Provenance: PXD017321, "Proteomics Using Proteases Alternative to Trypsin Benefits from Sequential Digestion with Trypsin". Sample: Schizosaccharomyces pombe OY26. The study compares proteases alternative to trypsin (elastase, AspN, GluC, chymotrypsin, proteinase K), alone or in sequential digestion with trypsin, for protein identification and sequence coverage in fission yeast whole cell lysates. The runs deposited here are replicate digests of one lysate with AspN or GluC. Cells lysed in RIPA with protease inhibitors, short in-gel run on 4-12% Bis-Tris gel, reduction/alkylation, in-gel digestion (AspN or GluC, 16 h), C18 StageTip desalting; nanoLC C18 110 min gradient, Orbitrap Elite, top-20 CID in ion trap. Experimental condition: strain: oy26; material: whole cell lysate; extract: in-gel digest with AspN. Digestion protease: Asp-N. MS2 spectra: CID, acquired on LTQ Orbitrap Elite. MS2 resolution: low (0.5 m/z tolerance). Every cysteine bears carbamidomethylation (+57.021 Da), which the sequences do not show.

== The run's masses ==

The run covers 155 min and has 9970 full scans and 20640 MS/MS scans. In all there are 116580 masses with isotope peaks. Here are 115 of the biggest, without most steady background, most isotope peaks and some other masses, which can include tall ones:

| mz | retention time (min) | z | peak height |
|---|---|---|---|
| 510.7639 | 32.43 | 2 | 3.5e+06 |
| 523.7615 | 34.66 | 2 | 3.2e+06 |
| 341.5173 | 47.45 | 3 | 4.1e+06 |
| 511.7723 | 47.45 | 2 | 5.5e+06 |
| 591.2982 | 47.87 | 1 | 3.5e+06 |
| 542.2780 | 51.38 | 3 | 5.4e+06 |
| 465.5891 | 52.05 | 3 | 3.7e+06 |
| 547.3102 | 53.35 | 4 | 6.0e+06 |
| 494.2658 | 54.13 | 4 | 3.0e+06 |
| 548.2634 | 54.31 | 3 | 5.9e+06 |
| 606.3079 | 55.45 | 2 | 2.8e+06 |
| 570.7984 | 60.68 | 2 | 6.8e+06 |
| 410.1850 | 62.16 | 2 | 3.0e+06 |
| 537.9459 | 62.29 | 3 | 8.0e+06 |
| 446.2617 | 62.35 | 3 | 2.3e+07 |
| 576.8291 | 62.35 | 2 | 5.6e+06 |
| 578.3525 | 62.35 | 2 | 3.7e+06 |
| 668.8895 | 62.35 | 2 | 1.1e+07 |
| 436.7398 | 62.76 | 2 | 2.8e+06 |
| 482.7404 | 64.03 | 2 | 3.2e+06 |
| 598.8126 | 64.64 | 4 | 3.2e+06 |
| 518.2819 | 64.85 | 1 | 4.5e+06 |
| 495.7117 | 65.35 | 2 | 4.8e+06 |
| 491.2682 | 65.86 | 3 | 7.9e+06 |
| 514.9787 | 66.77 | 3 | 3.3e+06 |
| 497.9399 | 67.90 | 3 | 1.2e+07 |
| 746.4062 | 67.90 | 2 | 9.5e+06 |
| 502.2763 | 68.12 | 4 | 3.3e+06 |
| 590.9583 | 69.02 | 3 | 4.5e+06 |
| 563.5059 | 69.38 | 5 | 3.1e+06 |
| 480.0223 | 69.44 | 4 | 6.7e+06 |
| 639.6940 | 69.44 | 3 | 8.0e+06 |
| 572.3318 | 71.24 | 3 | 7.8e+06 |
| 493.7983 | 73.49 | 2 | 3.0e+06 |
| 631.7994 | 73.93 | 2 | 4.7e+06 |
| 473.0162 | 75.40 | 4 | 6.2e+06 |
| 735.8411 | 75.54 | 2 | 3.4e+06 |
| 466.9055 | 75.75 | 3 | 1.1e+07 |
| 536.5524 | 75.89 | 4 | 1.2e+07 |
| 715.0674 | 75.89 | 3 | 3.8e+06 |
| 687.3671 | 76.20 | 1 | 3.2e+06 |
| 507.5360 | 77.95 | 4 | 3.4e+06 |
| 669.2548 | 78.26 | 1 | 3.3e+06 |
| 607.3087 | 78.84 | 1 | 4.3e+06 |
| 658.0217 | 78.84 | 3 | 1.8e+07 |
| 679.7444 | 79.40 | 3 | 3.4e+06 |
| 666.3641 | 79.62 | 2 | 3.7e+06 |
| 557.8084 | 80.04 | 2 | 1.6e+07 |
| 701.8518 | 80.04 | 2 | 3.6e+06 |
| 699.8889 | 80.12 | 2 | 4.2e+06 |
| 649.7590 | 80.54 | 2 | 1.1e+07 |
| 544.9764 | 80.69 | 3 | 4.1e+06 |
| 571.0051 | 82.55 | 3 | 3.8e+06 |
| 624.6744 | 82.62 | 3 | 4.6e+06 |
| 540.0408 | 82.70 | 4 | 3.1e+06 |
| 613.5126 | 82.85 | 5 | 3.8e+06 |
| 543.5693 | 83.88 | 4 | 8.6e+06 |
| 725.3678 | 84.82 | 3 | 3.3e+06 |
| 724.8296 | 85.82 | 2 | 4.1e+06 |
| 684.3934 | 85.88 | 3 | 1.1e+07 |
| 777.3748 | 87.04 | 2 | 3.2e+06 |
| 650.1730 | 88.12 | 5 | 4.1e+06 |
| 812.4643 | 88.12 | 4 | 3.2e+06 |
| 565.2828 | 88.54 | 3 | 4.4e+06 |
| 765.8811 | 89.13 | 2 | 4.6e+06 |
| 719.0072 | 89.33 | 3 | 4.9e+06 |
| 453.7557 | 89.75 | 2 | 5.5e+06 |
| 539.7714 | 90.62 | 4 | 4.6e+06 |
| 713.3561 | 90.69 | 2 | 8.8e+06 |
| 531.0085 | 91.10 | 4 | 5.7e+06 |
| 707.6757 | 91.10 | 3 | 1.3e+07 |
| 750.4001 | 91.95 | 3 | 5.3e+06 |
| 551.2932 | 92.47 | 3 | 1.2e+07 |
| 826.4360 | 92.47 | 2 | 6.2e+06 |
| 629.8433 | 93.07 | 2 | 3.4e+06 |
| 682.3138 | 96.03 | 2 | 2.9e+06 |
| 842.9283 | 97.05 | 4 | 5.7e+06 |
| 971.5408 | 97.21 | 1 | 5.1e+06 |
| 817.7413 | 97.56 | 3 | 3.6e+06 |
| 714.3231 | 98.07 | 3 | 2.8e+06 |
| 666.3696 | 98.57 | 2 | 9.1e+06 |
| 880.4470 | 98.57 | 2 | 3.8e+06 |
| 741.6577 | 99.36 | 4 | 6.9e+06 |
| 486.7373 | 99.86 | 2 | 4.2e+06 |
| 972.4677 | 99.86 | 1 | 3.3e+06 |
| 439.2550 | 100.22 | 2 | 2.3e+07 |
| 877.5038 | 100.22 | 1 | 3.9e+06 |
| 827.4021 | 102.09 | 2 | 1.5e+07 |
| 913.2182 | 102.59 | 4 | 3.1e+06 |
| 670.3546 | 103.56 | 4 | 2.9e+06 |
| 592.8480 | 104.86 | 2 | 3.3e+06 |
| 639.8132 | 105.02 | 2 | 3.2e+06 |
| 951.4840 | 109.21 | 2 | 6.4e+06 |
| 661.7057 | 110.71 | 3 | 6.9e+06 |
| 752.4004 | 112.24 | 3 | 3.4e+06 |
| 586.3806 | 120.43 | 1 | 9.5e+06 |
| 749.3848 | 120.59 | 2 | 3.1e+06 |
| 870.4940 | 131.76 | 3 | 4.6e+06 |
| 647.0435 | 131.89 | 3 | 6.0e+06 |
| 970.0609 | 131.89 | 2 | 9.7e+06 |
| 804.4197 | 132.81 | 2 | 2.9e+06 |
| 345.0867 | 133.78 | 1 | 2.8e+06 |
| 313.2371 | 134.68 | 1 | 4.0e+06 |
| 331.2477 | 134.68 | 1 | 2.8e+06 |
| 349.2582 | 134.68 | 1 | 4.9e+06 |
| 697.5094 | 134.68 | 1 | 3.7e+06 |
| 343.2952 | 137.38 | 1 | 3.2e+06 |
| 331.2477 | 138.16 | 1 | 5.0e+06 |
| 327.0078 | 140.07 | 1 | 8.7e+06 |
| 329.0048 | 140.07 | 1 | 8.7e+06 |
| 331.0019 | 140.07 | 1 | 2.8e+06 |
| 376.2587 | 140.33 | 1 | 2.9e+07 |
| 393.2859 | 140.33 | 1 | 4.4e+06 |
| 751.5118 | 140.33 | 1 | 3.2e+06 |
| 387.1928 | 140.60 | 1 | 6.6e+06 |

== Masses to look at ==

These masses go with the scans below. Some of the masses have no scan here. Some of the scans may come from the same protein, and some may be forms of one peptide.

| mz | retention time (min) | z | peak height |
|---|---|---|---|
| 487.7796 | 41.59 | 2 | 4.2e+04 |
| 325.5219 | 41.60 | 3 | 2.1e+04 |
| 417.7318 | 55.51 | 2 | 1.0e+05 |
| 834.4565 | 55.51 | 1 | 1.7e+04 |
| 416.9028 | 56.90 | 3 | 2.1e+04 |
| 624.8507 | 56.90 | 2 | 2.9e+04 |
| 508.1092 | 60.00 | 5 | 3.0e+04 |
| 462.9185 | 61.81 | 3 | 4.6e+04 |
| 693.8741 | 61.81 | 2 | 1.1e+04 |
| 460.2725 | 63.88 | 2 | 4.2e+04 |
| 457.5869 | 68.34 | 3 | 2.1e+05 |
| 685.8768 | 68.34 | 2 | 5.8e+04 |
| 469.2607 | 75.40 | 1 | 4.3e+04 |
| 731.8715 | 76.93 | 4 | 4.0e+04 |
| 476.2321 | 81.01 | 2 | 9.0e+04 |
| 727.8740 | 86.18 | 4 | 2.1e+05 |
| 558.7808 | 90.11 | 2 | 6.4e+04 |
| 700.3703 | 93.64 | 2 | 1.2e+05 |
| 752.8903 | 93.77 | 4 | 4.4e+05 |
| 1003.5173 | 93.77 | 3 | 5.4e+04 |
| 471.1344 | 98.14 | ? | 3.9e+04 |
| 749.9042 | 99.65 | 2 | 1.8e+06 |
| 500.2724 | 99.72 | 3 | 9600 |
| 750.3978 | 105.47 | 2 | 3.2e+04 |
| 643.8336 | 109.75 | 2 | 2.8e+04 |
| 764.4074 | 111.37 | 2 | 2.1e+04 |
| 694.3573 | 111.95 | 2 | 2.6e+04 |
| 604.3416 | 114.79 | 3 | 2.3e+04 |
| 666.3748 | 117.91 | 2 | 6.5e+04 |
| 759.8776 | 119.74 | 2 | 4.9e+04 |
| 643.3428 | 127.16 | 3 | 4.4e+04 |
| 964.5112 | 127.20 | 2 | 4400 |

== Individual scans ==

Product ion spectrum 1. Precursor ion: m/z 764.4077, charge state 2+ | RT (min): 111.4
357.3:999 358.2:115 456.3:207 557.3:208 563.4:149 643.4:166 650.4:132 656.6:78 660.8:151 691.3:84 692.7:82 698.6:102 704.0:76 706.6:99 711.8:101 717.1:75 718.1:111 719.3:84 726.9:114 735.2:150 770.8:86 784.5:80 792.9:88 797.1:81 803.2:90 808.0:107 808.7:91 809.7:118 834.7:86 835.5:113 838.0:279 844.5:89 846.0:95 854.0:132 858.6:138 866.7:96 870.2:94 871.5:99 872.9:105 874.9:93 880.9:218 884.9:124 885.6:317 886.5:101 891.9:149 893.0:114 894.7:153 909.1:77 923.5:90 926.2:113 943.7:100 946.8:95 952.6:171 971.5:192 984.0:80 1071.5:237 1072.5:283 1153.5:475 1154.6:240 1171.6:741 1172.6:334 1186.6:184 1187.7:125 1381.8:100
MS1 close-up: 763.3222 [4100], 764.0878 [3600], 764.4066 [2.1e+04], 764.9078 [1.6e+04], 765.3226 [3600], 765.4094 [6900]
Putative peptide: DILDWDNVTVPLK
Estimated probability: 99%
Source protein: Uncharacterized FAD-binding protein C17H9.12c (SPAC17H9.12c, O13809)
Fragment assignments: y3 at 357.3, y3 isotope at 358.2, y4 at 456.3, y5 at 557.3, b5 at 643.4, y11++ at 650.4, y6 at 656.6, y8 at 885.6, y8 isotope at 886.5, b8 at 971.5, y9 at 1071.5, b9 at 1072.5, b10 at 1171.6, b10 isotope at 1172.6, y10 at 1186.6, y10 isotope at 1187.7, b12 at 1381.8

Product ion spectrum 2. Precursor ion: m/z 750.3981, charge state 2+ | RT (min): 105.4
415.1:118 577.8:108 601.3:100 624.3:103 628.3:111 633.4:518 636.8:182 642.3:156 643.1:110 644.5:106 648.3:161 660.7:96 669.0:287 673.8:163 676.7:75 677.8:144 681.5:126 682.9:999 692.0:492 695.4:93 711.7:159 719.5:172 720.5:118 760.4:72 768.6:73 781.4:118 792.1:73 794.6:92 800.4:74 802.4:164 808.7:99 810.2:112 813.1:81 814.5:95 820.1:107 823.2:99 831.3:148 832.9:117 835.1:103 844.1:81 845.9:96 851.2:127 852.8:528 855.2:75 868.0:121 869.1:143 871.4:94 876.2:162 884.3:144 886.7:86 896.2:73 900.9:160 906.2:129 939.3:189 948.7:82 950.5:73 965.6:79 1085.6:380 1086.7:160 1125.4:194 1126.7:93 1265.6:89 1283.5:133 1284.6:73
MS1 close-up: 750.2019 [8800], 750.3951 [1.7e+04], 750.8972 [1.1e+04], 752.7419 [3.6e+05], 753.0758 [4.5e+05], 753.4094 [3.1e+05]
Putative peptide: DLWPRIASN[Deamidated]AGTVV
Estimated probability: 95%
Source protein: Large ribosomal subunit protein uL14A (rpl2301, P0CT60)
Fragment assignments: b3 at 415.1, b12-H2O++ at 633.4, y7 at 648.3, b13-H2O++ at 682.9, b13++ at 692.0, b6 at 781.4, b8 at 939.3, y11 at 1085.6, y11 isotope at 1086.7, b10 at 1125.4, b12-H2O at 1265.6, b12 at 1283.5, b12 isotope at 1284.6

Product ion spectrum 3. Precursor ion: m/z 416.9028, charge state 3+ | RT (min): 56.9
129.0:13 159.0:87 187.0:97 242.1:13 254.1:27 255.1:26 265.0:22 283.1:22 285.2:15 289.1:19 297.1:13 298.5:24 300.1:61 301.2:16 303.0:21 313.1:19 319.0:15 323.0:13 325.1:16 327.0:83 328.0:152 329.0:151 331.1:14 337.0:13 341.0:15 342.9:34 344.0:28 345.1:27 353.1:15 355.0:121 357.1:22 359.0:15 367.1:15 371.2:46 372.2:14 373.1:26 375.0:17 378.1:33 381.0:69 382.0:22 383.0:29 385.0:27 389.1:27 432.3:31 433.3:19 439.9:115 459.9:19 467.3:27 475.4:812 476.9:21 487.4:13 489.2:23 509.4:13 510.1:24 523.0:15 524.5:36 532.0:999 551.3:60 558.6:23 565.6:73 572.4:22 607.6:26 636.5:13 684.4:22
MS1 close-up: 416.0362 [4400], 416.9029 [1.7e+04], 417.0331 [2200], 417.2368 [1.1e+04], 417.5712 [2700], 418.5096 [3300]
Putative peptide: DALANKAYLKAA
Estimated probability: 99%
Source protein: Probable vesicular-fusion protein sec17 homolog (sec17, Q9P4X4)
Fragment assignments: a2 at 159.0, b2 at 187.0, b3 at 300.1, y10+++ at 355.0, b4 at 371.2, b4 isotope at 372.2, y8++ at 439.9, y9++ at 475.4, y10++ at 532.0, b7 at 684.4

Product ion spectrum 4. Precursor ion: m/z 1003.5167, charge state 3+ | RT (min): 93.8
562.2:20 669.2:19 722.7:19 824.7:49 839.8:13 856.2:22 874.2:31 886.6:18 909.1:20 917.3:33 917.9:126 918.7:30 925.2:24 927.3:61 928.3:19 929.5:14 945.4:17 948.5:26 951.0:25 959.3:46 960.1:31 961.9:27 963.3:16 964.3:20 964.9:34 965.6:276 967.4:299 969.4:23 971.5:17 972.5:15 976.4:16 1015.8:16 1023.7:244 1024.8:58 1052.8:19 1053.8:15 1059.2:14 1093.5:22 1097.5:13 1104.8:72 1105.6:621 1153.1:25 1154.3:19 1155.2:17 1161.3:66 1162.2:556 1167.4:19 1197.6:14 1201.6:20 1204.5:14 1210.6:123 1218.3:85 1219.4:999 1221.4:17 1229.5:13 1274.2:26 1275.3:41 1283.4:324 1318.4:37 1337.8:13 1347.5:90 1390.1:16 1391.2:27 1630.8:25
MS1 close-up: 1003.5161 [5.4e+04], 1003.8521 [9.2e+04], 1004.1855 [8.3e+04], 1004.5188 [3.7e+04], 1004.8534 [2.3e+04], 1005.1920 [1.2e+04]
Putative peptide: DNSGAKNLYIVSVFGTGARLNRLPAASCG
Estimated probability: 99%
Source protein: Large ribosomal subunit protein uL14A (rpl2301, P0CT60)
Fragment assignments: y6 at 562.2, y16++ at 824.7, y17++ at 874.2, y18++ at 917.9, y28+++ at 965.6, y20++ or b20-H2O++ at 1023.7, y23-NH3++ at 1210.6, y23++ at 1218.3, y25++ at 1318.4, y16-NH3 at 1630.8

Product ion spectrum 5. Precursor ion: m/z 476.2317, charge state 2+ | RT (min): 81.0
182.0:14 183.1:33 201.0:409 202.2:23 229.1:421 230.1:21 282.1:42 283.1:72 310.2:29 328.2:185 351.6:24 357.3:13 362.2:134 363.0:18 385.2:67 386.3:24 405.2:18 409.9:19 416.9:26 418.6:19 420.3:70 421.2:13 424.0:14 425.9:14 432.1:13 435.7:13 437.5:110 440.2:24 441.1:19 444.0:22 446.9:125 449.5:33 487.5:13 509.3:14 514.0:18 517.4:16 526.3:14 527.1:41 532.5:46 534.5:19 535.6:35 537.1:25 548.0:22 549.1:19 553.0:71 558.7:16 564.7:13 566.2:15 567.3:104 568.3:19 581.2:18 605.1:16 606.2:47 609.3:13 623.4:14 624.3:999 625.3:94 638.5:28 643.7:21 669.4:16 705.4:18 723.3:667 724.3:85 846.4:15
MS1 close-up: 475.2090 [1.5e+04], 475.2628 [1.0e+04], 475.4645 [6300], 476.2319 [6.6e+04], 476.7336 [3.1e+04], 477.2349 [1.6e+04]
Putative peptide: DLVGFHTY
Estimated probability: 99%
Source protein: Alpha,alpha-trehalose-phosphate synthase [UDP-forming] (tps1, P40387)
Fragment assignments: a2 at 201.0, b2 at 229.1, y2 at 283.1, b3-H2O at 310.2, b3 at 328.2, y6++ at 362.2, b4 at 385.2, b4 isotope at 386.3, y3 at 420.3, y3 isotope at 421.2, y4 at 567.3, y4 isotope at 568.3, y5-H2O at 606.2, y5 at 624.3, y5 isotope at 625.3, y6 at 723.3, y6 isotope at 724.3

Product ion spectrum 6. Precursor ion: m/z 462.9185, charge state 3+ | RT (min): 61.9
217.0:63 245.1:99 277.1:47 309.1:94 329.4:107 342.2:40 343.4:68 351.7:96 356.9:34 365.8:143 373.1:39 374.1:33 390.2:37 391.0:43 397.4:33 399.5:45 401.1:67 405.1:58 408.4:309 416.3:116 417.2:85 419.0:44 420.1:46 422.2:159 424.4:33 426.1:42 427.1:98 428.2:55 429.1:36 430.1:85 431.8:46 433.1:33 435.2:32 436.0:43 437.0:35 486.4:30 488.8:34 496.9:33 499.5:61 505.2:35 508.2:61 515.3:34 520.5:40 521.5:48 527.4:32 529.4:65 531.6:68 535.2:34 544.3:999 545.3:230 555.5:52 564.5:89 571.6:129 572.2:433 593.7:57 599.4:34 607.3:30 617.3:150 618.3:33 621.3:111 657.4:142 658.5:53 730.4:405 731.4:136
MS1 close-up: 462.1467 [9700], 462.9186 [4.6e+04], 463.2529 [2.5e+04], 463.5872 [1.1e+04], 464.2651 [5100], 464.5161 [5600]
Putative peptide: DEKPM[Oxidation]IIQRLQ
Estimated probability: 99%
Source protein: Alpha,alpha-trehalose-phosphate synthase [UDP-forming] (tps1, P40387)
Fragment assignments: b2 at 245.1, b5++ at 309.1, y5++ at 329.4, b6++ at 365.8, b3 at 373.1, y3 at 416.3, b7++ at 422.2, y4 at 544.3, y4 isotope at 545.3, b9++ at 564.5, y9++ at 572.2, b5 at 617.3, b5 isotope at 618.3, b10++ at 621.3, y5 at 657.4, y5 isotope at 658.5, b6 at 730.4, b6 isotope at 731.4

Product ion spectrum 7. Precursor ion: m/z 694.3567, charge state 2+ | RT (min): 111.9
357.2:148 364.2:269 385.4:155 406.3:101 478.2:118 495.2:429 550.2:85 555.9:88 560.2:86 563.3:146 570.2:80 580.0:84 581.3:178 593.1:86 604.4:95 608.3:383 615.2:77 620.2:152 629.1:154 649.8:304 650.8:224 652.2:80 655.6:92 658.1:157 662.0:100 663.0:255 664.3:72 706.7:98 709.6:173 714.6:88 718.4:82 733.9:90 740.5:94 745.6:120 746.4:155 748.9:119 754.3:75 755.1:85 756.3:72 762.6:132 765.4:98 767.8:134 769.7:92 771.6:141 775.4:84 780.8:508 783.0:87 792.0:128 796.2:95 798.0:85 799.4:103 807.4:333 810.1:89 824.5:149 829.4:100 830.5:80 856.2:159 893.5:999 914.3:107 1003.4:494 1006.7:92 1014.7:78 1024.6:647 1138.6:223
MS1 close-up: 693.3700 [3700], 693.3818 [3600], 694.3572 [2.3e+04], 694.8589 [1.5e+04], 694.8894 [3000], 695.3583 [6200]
Putative peptide: TLGLPVQAIMNCA
Estimated probability: 99%
Source protein: Large ribosomal subunit protein uL14A (rpl2301, P0CT60)
Fragment assignments: a4 at 357.2, y3 at 364.2, b4 at 385.4, y4-NH3 at 478.2, y4 at 495.2, b6-H2O at 563.3, b6 at 581.3, y5 at 608.3, b7 at 709.6, y7 at 807.4, b9 at 893.5, y9 at 1003.4, b10 at 1024.6, b11 at 1138.6

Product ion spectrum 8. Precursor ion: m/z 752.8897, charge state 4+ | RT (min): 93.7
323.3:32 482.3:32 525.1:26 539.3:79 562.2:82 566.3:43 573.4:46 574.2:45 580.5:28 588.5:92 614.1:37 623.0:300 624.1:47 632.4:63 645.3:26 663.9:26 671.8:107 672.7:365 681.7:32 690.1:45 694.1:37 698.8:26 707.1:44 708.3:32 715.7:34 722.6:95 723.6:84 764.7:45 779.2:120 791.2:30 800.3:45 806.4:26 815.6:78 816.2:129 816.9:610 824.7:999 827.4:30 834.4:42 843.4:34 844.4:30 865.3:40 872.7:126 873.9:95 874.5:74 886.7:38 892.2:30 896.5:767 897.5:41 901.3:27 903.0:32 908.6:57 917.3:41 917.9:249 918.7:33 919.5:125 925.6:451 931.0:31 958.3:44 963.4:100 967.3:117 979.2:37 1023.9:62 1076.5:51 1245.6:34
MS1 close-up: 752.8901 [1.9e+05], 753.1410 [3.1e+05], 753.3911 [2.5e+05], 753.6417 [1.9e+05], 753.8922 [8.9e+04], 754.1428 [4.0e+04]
The same neutral mass as scan 4, at another charge and at about the same time. The peaks in common include that scan's y6, y16++ and y18++.
Putative peptide: DNSGAKNLYIVSVFGTGARLNRLPAASCG
Estimated probability: 99%
Source protein: Large ribosomal subunit protein uL14A (rpl2301, P0CT60)
Fragment assignments: y3 at 323.3, y6 at 562.2, b6 at 573.4, b11++ at 588.5, y13++ at 671.8, y14++ at 722.6, b22+++ at 779.2, b8 at 800.3, b23+++ at 816.9, y16++ at 824.7, b25+++ at 872.7, b26+++ at 896.5, y18++ at 917.9, b27+++ at 925.6, b9 at 963.4, y19++ or b19-H2O++ at 967.3, b10 at 1076.5, b12-NH3 at 1245.6

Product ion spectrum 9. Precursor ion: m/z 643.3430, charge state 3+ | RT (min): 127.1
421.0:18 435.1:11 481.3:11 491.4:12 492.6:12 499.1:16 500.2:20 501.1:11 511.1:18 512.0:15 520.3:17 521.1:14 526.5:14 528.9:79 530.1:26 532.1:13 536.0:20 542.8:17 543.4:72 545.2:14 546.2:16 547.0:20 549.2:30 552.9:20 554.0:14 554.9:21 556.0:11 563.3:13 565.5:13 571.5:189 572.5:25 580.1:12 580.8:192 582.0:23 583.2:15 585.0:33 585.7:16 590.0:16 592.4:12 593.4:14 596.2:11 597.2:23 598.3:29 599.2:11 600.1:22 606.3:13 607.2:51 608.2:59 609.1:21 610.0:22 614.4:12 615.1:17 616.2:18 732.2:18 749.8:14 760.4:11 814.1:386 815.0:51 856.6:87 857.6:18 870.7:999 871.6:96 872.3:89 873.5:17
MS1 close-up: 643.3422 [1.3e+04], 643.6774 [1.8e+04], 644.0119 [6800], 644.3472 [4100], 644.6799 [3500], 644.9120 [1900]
Putative peptide: DYHLMVLPQMLRELIG
Estimated probability: 98%
Source protein: Alpha,alpha-trehalose-phosphate synthase [UDP-forming] (tps1, P40387)
Fragment assignments: y9++ at 528.9, b14+++ at 580.8, b13++ at 814.1, b14++ at 870.7

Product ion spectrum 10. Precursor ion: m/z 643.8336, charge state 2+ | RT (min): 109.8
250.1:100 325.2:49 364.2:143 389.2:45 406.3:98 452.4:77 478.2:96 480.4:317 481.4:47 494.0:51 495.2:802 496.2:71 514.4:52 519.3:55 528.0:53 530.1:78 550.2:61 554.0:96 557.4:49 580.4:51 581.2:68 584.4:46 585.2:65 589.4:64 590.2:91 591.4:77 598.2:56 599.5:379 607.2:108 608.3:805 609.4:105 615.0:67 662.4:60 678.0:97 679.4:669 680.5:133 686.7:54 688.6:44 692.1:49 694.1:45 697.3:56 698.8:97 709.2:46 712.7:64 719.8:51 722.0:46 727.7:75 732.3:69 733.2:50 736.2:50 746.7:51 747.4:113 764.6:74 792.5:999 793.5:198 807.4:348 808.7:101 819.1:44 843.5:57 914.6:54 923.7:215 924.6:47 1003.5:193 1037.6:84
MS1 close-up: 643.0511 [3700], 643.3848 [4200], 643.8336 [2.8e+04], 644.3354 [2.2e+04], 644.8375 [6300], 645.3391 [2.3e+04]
Compared with scan 7, this peptide measures about 101.05 Da lighter. Recurring here: scan 7's y3, y4, y7 and y9. Shifted by that mass: scan 7's b6 to 480.4 (b5 here), b9 to 792.5 (b8 here), b10 to 923.7 (b9 here), b11 to 1037.6 (b10 here).
Putative peptide: LGLPVQAIMNCA
Estimated probability: 99%
Source protein: Large ribosomal subunit protein uL14A (rpl2301, P0CT60)
Fragment assignments: y2 at 250.1, y3 at 364.2, a5 at 452.4, y4-NH3 at 478.2, b5 at 480.4, b5 isotope at 481.4, y4 at 495.2, y4 isotope at 496.2, a6 at 580.4, y5-H2O at 590.2, y5 or b6 at 608.3, b7-NH3 at 662.4, b7 or y6 at 679.4, a8 at 764.6, b8 at 792.5, b8 isotope at 793.5, y7 at 807.4, b9 at 923.7, b9 isotope at 924.6, y9 at 1003.5, b10 at 1037.6

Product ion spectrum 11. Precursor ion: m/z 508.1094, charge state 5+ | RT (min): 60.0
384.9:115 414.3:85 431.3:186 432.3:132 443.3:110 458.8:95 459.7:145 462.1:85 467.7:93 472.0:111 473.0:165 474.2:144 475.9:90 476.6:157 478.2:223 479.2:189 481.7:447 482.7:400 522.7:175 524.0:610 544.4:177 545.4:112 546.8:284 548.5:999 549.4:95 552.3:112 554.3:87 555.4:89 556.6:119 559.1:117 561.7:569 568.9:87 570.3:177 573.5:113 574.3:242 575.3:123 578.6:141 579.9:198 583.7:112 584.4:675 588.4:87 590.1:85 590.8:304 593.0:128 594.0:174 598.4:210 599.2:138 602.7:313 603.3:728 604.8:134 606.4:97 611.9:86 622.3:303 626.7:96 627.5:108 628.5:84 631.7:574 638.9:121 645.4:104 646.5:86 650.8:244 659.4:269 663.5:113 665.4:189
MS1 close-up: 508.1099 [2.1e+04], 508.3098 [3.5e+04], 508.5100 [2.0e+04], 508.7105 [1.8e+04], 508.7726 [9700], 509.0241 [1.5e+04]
Putative peptide: DASNSRRLIVVSNRLPITIKRK
Estimated probability: 99%
Source protein: Alpha,alpha-trehalose-phosphate synthase [UDP-forming] (tps1, P40387)
Fragment assignments: y3 at 431.3, y4 at 544.4, y15+++ at 584.4, y5 at 645.4

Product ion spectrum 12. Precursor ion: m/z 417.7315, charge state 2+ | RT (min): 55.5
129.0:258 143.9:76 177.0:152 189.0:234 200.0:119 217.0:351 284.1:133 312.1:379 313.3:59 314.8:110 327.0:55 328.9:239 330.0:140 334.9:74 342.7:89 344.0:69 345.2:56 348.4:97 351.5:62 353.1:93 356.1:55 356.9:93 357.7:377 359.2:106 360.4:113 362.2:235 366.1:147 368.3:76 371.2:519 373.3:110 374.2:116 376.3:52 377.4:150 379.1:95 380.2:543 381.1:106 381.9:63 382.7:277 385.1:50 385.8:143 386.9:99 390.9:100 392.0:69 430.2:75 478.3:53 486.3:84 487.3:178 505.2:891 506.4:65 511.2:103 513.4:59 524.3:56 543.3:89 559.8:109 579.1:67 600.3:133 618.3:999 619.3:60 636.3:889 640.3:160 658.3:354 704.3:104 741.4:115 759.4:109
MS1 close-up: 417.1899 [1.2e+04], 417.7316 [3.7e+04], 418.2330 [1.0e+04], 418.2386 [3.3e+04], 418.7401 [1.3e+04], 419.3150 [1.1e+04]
Putative peptide: DTIKSLTG
Estimated probability: 95%
Source protein: Alpha,alpha-trehalose-phosphate synthase [UDP-forming] (tps1, P40387)
Fragment assignments: y2 at 177.0, a2 at 189.0, b2 at 217.0, b3-H2O at 312.1, y7++ at 360.4, b7++ at 380.2, a4 at 430.2, y5 at 505.2, y5 isotope at 506.4, y6-H2O at 600.3, y6 at 618.3, y6 isotope at 619.3, b6-H2O at 640.3, b6 at 658.3, b7-H2O at 741.4, b7 at 759.4

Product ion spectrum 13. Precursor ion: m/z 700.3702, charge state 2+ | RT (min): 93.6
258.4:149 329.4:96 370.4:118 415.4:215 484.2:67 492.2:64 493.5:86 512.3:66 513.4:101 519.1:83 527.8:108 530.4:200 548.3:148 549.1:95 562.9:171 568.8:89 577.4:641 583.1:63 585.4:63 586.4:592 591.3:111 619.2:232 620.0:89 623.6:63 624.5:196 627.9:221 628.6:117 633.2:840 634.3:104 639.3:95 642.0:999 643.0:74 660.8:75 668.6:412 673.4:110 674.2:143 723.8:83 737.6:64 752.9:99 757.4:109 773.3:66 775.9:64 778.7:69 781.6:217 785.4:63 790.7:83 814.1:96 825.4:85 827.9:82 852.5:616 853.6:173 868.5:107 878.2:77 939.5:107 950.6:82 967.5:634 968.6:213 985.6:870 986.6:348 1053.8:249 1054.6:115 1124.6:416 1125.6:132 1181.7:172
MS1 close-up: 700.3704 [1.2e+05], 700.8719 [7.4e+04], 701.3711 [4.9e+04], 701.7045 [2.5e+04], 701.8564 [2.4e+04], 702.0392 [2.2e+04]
Relative to scan 2, this peptide measures about 100.06 Da lighter. Recurring here: that scan's b3, b6 and b8. Moved by the same mass, divided by the ion's charge: that scan's b13++ to 642.0 (b12++ here), y7 to 548.3 (y6 here), y11 to 985.6 (y10 here).
Putative peptide: DLWPRIASNAGTV
Estimated probability: 99%
Source protein: Large ribosomal subunit protein uL14A (rpl2301, P0CT60)
Fragment assignments: b3 at 415.4, y10++ at 493.5, b4 at 512.3, y6-H2O at 530.4, y6 at 548.3, y11++ at 586.4, y7 at 619.2, y7 isotope at 620.0, b12++ at 642.0, b5 at 668.6, b6 at 781.6, b7 at 852.5, b7 isotope at 853.6, b8 at 939.5, y10 at 985.6, y10 isotope at 986.6, b9 at 1053.8, b10 at 1124.6, b10 isotope at 1125.6, b11 at 1181.7

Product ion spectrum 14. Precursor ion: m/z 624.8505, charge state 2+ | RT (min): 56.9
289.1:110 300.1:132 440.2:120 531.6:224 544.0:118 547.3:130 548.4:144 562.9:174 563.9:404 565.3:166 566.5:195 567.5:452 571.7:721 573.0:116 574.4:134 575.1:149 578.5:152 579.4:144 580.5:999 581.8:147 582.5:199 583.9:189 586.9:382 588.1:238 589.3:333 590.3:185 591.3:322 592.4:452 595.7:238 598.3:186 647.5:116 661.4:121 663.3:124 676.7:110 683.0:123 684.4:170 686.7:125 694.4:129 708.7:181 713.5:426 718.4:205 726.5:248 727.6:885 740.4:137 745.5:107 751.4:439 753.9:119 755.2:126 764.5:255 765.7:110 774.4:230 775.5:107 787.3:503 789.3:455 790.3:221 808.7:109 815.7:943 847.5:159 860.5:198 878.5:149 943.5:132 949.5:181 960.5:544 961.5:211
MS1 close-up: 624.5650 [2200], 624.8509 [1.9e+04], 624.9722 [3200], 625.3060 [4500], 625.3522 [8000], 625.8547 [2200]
Putative peptide: DALANKAYLKAA
Estimated probability: 99%
Source protein: Probable vesicular-fusion protein sec17 homolog (sec17, Q9P4X4)
Fragment assignments: y3 at 289.1, b3 at 300.1, y5-H2O at 547.3, y5 at 565.3, y11++ at 567.5, b11++ at 580.5, b7 at 684.4, y7 at 764.5, y7 isotope at 765.7, b8 at 847.5, y8 at 878.5, b9-NH3 at 943.5, y9 at 949.5, b9 at 960.5, b9 isotope at 961.5

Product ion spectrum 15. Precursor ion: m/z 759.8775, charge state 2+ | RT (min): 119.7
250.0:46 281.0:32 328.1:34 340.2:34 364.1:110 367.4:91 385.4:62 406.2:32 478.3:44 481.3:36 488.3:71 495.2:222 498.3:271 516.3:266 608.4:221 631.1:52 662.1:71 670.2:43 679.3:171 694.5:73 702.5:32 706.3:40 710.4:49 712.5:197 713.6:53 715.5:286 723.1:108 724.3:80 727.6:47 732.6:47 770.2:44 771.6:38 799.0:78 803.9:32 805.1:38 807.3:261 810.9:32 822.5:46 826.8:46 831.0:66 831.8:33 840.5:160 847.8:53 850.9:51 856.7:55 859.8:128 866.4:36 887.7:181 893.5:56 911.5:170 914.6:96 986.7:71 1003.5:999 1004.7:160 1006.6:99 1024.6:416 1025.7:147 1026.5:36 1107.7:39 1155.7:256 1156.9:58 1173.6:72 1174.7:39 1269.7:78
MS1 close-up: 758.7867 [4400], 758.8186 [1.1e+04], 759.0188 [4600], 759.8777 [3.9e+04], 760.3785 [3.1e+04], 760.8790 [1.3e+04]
Compared with scan 7, this peptide measures about 131.04 Da heavier. Shared peaks include that scan's y3, y4, y5, y7 and y9. Shifted by that mass: that scan's b4 to 516.3 (b5 here), b6 to 712.5 (b7 here), b7 to 840.5 (b8 here), b9 to 1024.6 (b10 here), b10 to 1155.7 (b11 here).
Putative peptide: MTLGLPVQAIMNCA
Estimated probability: 99%
Source protein: Large ribosomal subunit protein uL14A (rpl2301, P0CT60)
Fragment assignments: y2 at 250.0, y3 at 364.1, a5 at 488.3, y4 at 495.2, b5-H2O at 498.3, b5 at 516.3, y5 at 608.4, y6 at 679.3, b7-H2O at 694.5, b7 at 712.5, b7 isotope at 713.6, y7 at 807.3, b8-H2O at 822.5, b8 at 840.5, b9-H2O at 893.5, b9 at 911.5, y9 at 1003.5, b10-H2O at 1006.6, b10 at 1024.6, b10 isotope at 1025.7, b11 at 1155.7, b11 isotope at 1156.9, y11 at 1173.6, y11 isotope at 1174.7, b12 at 1269.7

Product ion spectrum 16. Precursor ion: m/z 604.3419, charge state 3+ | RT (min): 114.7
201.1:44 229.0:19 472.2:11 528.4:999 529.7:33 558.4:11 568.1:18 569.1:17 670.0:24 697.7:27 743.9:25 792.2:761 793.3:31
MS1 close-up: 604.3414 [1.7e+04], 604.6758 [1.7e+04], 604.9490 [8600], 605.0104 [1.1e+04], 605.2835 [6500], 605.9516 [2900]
Putative peptide: DLATKYKRAEYIGIVA
Estimated probability: 55%
Source protein: UDP-N-acetylglucosamine transferase subunit alg14 (alg14, O14199), if the peptide is right
Fragment assignments: a2 at 201.1, b2 at 229.0, y5 at 472.2, y14+++ at 528.4, y14++ at 792.2

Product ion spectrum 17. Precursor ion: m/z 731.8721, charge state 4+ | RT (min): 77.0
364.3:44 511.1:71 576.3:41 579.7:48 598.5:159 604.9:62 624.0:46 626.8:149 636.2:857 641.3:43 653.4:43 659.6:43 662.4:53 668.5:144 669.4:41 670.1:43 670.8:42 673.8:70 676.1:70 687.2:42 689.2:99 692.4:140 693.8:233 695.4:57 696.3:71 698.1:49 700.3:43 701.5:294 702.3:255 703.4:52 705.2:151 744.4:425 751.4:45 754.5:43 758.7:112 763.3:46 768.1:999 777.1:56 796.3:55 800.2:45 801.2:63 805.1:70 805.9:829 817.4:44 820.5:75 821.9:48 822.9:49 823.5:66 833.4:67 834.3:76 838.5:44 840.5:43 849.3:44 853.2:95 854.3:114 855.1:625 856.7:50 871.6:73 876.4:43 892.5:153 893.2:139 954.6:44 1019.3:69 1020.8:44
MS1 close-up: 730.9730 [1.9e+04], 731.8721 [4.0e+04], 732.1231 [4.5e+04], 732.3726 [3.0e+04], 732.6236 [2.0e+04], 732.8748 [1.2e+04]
Putative peptide: [Acetyl]-SRGRGAASGTKYRMTLGLPVQAIM[Oxidation]NCA
Estimated probability: 90%
Alternative assignments: [Acetyl]-SRGRGAASGTKYRM[Oxidation]TLGLPVQAIMNCA (5%)
Too few site-determining ions to place the modification firmly.
Source protein: Large ribosomal subunit protein uL14A (rpl2301, P0CT60)
Fragment assignments, taking the likeliest candidate: y3 at 364.3, y4 at 511.1, b17+++ at 598.5, b18+++ at 636.2, b19+++ at 668.5, b20+++ at 701.5, b21+++ at 744.4, b22+++ at 768.1, b23+++ at 805.9, b25+++ at 892.5, y9 at 1019.3

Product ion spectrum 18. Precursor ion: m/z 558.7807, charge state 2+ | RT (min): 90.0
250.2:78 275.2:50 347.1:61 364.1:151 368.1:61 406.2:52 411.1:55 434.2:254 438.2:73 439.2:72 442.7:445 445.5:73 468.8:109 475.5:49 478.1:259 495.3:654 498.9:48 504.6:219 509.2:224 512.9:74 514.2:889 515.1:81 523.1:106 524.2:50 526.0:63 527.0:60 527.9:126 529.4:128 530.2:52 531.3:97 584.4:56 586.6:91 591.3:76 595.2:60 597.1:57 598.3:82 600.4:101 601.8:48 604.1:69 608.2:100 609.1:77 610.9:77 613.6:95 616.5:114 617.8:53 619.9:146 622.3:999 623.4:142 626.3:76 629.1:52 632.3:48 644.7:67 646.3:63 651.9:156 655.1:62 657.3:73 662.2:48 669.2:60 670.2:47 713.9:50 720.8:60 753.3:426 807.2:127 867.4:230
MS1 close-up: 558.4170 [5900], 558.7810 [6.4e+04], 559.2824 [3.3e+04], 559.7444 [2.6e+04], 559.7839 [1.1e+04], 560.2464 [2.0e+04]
Relative to scan 10, this peptide measures about 170.11 Da lighter. The peaks in common include that scan's y3 and y7. Moved by the same mass: that scan's b8 to 622.3 (b6 here), b9 to 753.3 (b7 here), b10 to 867.4 (b8 here).
Putative peptide: LPVQAIMNCA
Estimated probability: 99%
Source protein: Large ribosomal subunit protein uL14A (rpl2301, P0CT60)
Fragment assignments: y3 at 364.1, b4 at 438.2, y4-NH3 at 478.1, b5 at 509.2, y5 at 608.2, b6 at 622.3, b6 isotope at 623.4, y6-NH3 at 662.2, b7 at 753.3, y7 at 807.2, b8 at 867.4

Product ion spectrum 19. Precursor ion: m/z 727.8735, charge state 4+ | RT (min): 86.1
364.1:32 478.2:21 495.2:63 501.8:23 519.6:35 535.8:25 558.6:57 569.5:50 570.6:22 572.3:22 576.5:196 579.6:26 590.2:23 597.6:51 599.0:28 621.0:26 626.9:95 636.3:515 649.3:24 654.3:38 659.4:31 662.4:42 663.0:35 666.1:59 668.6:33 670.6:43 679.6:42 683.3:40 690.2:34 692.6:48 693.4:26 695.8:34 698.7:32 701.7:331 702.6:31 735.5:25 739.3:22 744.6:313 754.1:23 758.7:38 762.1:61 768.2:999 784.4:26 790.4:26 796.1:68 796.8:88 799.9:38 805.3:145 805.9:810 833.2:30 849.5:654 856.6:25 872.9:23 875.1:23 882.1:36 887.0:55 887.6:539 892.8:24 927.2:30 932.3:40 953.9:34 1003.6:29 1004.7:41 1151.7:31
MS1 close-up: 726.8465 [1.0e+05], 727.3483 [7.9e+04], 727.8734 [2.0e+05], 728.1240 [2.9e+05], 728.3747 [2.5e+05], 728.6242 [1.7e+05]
Against scan 17, the neutral mass is about 15.99 Da lighter. Recurring here: that scan's b18+++, b20+++ and y3. Moved by the same mass: that scan's y4 to 495.2, y9 to 1003.6.
Putative peptide: [Acetyl]-SRGRGAASGTKYRMTLGLPVQAIMNCA
Estimated probability: 99%
Source protein: Large ribosomal subunit protein uL14A (rpl2301, P0CT60)
Fragment assignments: y3 at 364.1, y4 at 495.2, b18+++ at 636.3, b20+++ at 701.7, b24+++ at 849.5, y9 at 1003.6

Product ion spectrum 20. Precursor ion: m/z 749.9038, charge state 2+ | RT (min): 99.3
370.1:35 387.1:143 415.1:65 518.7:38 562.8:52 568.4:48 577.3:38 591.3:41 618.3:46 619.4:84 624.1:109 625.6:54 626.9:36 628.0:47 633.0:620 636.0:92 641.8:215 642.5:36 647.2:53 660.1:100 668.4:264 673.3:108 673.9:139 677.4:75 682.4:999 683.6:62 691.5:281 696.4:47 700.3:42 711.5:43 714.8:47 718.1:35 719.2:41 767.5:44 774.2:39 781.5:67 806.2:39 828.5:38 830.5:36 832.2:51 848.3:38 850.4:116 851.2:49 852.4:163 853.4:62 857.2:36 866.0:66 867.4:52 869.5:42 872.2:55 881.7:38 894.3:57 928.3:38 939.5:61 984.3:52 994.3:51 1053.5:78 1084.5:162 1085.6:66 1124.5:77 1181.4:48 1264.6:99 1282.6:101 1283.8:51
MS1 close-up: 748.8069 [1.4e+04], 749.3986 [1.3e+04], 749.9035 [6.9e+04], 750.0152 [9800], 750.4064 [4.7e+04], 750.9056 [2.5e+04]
Against scan 2, this peptide measures about 0.99 Da lighter. The peaks in common include scan 2's b3, b6 and b8.
Putative peptide: DLWPRIASNAGTVV
Estimated probability: 99%
Source protein: Large ribosomal subunit protein uL14A (rpl2301, P0CT60)
Fragment assignments: a3 at 387.1, b3 at 415.1, b12-H2O++ at 633.0, y12++ at 636.0, b12++ at 641.8, y7 at 647.2, b5 at 668.4, b13-H2O++ at 682.4, b13++ at 691.5, y8-H2O at 700.3, b6 at 781.5, b7 at 852.4, b7 isotope at 853.4, b8 at 939.5, b9 at 1053.5, y11 at 1084.5, y11 isotope at 1085.6, b10 at 1124.5, b11 at 1181.4, b12-H2O at 1264.6, b12 at 1282.6, b12 isotope at 1283.8

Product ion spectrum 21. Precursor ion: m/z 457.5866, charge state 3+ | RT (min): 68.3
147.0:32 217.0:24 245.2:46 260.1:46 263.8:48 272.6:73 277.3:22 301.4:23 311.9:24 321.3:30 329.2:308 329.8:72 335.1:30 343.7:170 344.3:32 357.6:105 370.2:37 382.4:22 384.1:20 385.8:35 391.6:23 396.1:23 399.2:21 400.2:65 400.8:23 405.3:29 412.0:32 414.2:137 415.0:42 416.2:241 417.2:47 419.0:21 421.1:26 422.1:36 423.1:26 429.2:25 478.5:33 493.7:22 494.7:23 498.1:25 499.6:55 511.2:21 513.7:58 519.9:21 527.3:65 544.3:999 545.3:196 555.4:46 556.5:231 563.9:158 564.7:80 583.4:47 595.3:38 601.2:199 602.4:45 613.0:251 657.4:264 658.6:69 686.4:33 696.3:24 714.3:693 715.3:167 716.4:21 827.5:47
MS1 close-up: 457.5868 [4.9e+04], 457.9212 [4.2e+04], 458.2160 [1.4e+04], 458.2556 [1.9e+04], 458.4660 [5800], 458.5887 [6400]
Relative to scan 6, this peptide measures about 16.00 Da lighter. The peaks in common include scan 6's b2, y3, y4, y5 and y5++. Moved by the same mass, divided by the ion's charge: that scan's b5 to 601.2, b6 to 714.3, b6++ to 357.6, b7++ to 414.2, b9++ to 556.5.
Putative peptide: DEKPMIIQRLQ
Estimated probability: 99%
Source protein: Alpha,alpha-trehalose-phosphate synthase [UDP-forming] (tps1, P40387)
Fragment assignments: y1 at 147.0, b2 at 245.2, y2 at 260.1, y5++ at 329.2, b6++ at 357.6, y6++ at 385.8, y3-NH3 at 399.2, b7++ at 414.2, y3 at 416.2, y3 isotope at 417.2, y4-NH3 at 527.3, y4 at 544.3, y4 isotope at 545.3, b9++ at 556.5, y9++ at 563.9, b5 at 601.2, b5 isotope at 602.4, b10++ at 613.0, y5 at 657.4, y5 isotope at 658.6, b6-H2O at 696.3, b6 at 714.3, b6 isotope at 715.3, b7 at 827.5

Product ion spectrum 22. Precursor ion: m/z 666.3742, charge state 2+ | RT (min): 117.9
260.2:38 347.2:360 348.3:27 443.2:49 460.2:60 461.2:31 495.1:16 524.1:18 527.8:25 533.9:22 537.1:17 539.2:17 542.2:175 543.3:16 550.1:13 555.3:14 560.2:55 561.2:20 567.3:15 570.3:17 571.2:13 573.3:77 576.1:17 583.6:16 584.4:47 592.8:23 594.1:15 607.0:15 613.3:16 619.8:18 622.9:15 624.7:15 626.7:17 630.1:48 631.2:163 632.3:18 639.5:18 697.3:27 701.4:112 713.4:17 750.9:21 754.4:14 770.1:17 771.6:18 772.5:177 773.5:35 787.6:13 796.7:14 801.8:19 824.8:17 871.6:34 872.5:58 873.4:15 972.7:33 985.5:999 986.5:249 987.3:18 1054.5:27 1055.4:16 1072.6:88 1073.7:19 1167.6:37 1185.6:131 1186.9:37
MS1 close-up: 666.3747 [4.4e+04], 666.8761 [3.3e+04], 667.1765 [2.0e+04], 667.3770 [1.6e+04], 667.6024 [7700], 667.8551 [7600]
Putative peptide: [Acetyl]-STETVAKLLSLQ
Estimated probability: 99%
Source protein: Protein urg3 (urg3, Q9US42)
Fragment assignments: y2 at 260.2, y3 at 347.2, b4-H2O at 443.2, y4 at 460.2, b4 at 461.2, b5-H2O at 542.2, b5-H2O isotope at 543.3, b5 at 560.2, b5 isotope at 561.2, y5 at 573.3, b6 at 631.2, b6 isotope at 632.3, y6 at 701.4, y7 at 772.5, y7 isotope at 773.5, y8 at 871.6, b8 at 872.5, b8 isotope at 873.4, y9 at 972.7, b9 at 985.5, b9 isotope at 986.5, b10-H2O at 1054.5, b10-H2O isotope at 1055.4, b10 at 1072.6, b10 isotope at 1073.7, b11-H2O at 1167.6, b11 at 1185.6

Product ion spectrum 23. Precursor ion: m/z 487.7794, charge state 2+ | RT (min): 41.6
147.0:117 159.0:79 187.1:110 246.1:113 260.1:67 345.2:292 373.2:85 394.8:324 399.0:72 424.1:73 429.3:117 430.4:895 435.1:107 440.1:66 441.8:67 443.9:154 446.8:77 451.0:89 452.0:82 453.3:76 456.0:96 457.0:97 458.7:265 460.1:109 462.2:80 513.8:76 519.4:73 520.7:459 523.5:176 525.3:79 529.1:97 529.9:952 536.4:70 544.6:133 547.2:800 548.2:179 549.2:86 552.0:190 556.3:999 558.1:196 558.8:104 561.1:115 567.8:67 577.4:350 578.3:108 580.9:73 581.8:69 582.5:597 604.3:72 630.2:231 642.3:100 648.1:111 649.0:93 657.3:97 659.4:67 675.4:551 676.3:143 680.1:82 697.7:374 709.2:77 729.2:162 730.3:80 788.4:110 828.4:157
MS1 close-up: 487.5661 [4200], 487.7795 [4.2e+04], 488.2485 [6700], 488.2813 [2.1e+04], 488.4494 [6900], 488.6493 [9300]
Putative peptide: DALKSDVVK
Estimated probability: 99%
Source protein: Alpha,alpha-trehalose-phosphate synthase [UDP-forming] (tps1, P40387)
Fragment assignments: y1 at 147.0, a2 at 159.0, b2 at 187.1, y2 at 246.1, y3 at 345.2, y7++ at 394.8, y8++ at 430.4, y4 at 460.1, y5 at 547.2, y5 isotope at 548.2, b6 at 630.2, y6-H2O at 657.3, y6 at 675.4, y6 isotope at 676.3, b7 at 729.2, b7 isotope at 730.3, y7 at 788.4, b8 at 828.4

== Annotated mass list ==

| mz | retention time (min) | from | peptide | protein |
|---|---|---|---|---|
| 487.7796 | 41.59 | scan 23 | DALKSDVVK | tps1 |
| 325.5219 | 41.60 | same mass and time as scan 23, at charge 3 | DALKSDVVK | tps1 |
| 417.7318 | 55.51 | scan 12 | DTIKSLTG | tps1 |
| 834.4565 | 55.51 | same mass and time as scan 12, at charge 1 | DTIKSLTG | tps1 |
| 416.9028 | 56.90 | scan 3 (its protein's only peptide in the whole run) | DALANKAYLKAA | sec17 (rests on one peptide) |
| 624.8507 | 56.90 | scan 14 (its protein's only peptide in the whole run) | DALANKAYLKAA | sec17 (rests on one peptide) |
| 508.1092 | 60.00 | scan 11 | DASNSRRLIVVSNRLPITIKRK | tps1 |
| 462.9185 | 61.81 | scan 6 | DEKPM[Oxidation]IIQRLQ | tps1 |
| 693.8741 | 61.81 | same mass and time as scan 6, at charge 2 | DEKPM[Oxidation]IIQRLQ | tps1 |
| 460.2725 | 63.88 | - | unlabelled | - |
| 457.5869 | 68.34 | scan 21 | DEKPMIIQRLQ | tps1 |
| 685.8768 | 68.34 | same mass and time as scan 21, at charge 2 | DEKPMIIQRLQ | tps1 |
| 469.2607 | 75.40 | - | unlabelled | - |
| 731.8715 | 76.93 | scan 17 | [Acetyl]-SRGRGAASGTKYRMTLGLPVQAIM[Oxidation]NCA (site uncertain) | rpl2301 |
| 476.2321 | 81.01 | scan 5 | DLVGFHTY | tps1 |
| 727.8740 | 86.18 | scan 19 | [Acetyl]-SRGRGAASGTKYRMTLGLPVQAIMNCA | rpl2301 |
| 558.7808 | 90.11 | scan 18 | LPVQAIMNCA | rpl2301 |
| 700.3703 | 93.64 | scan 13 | DLWPRIASNAGTV | rpl2301 |
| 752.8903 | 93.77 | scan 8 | DNSGAKNLYIVSVFGTGARLNRLPAASCG | rpl2301 |
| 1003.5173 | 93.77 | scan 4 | DNSGAKNLYIVSVFGTGARLNRLPAASCG | rpl2301 |
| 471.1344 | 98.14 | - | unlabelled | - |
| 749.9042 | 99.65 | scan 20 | DLWPRIASNAGTVV | rpl2301 |
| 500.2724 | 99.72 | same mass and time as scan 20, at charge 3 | DLWPRIASNAGTVV | rpl2301 |
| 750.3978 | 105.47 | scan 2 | DLWPRIASN[Deamidated]AGTVV | rpl2301 |
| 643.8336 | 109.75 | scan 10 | LGLPVQAIMNCA | rpl2301 |
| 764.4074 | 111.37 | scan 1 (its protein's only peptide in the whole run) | DILDWDNVTVPLK | SPAC17H9.12c (rests on one peptide) |
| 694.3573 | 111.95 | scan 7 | TLGLPVQAIMNCA | rpl2301 |
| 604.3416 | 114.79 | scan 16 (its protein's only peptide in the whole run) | DLATKYKRAEYIGIVA (uncertain) | alg14, if the peptide is right (rests on one peptide) |
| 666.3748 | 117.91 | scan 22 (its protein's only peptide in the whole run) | [Acetyl]-STETVAKLLSLQ | urg3 (rests on one peptide) |
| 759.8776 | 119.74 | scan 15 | MTLGLPVQAIMNCA | rpl2301 |
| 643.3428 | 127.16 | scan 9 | DYHLMVLPQMLRELIG | tps1 |
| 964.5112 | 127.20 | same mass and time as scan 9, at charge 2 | DYHLMVLPQMLRELIG | tps1 |

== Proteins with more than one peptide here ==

- Scans 2, 4, 7, 8, 10, 13, 15, 17, 18, 19 and 20: 8 peptides of Large ribosomal subunit protein uL14A (rpl2301, P0CT60). These scans cover residues 2-57 and 126-139 of its 139 residues.
- Scans 5, 6, 9, 11, 12, 21 and 23: 6 peptides of Alpha,alpha-trehalose-phosphate synthase [UDP-forming] (tps1, P40387). These scans cover residues 6-35, 75-85, 158-173, 212-219 and 265-273 of its 513 residues.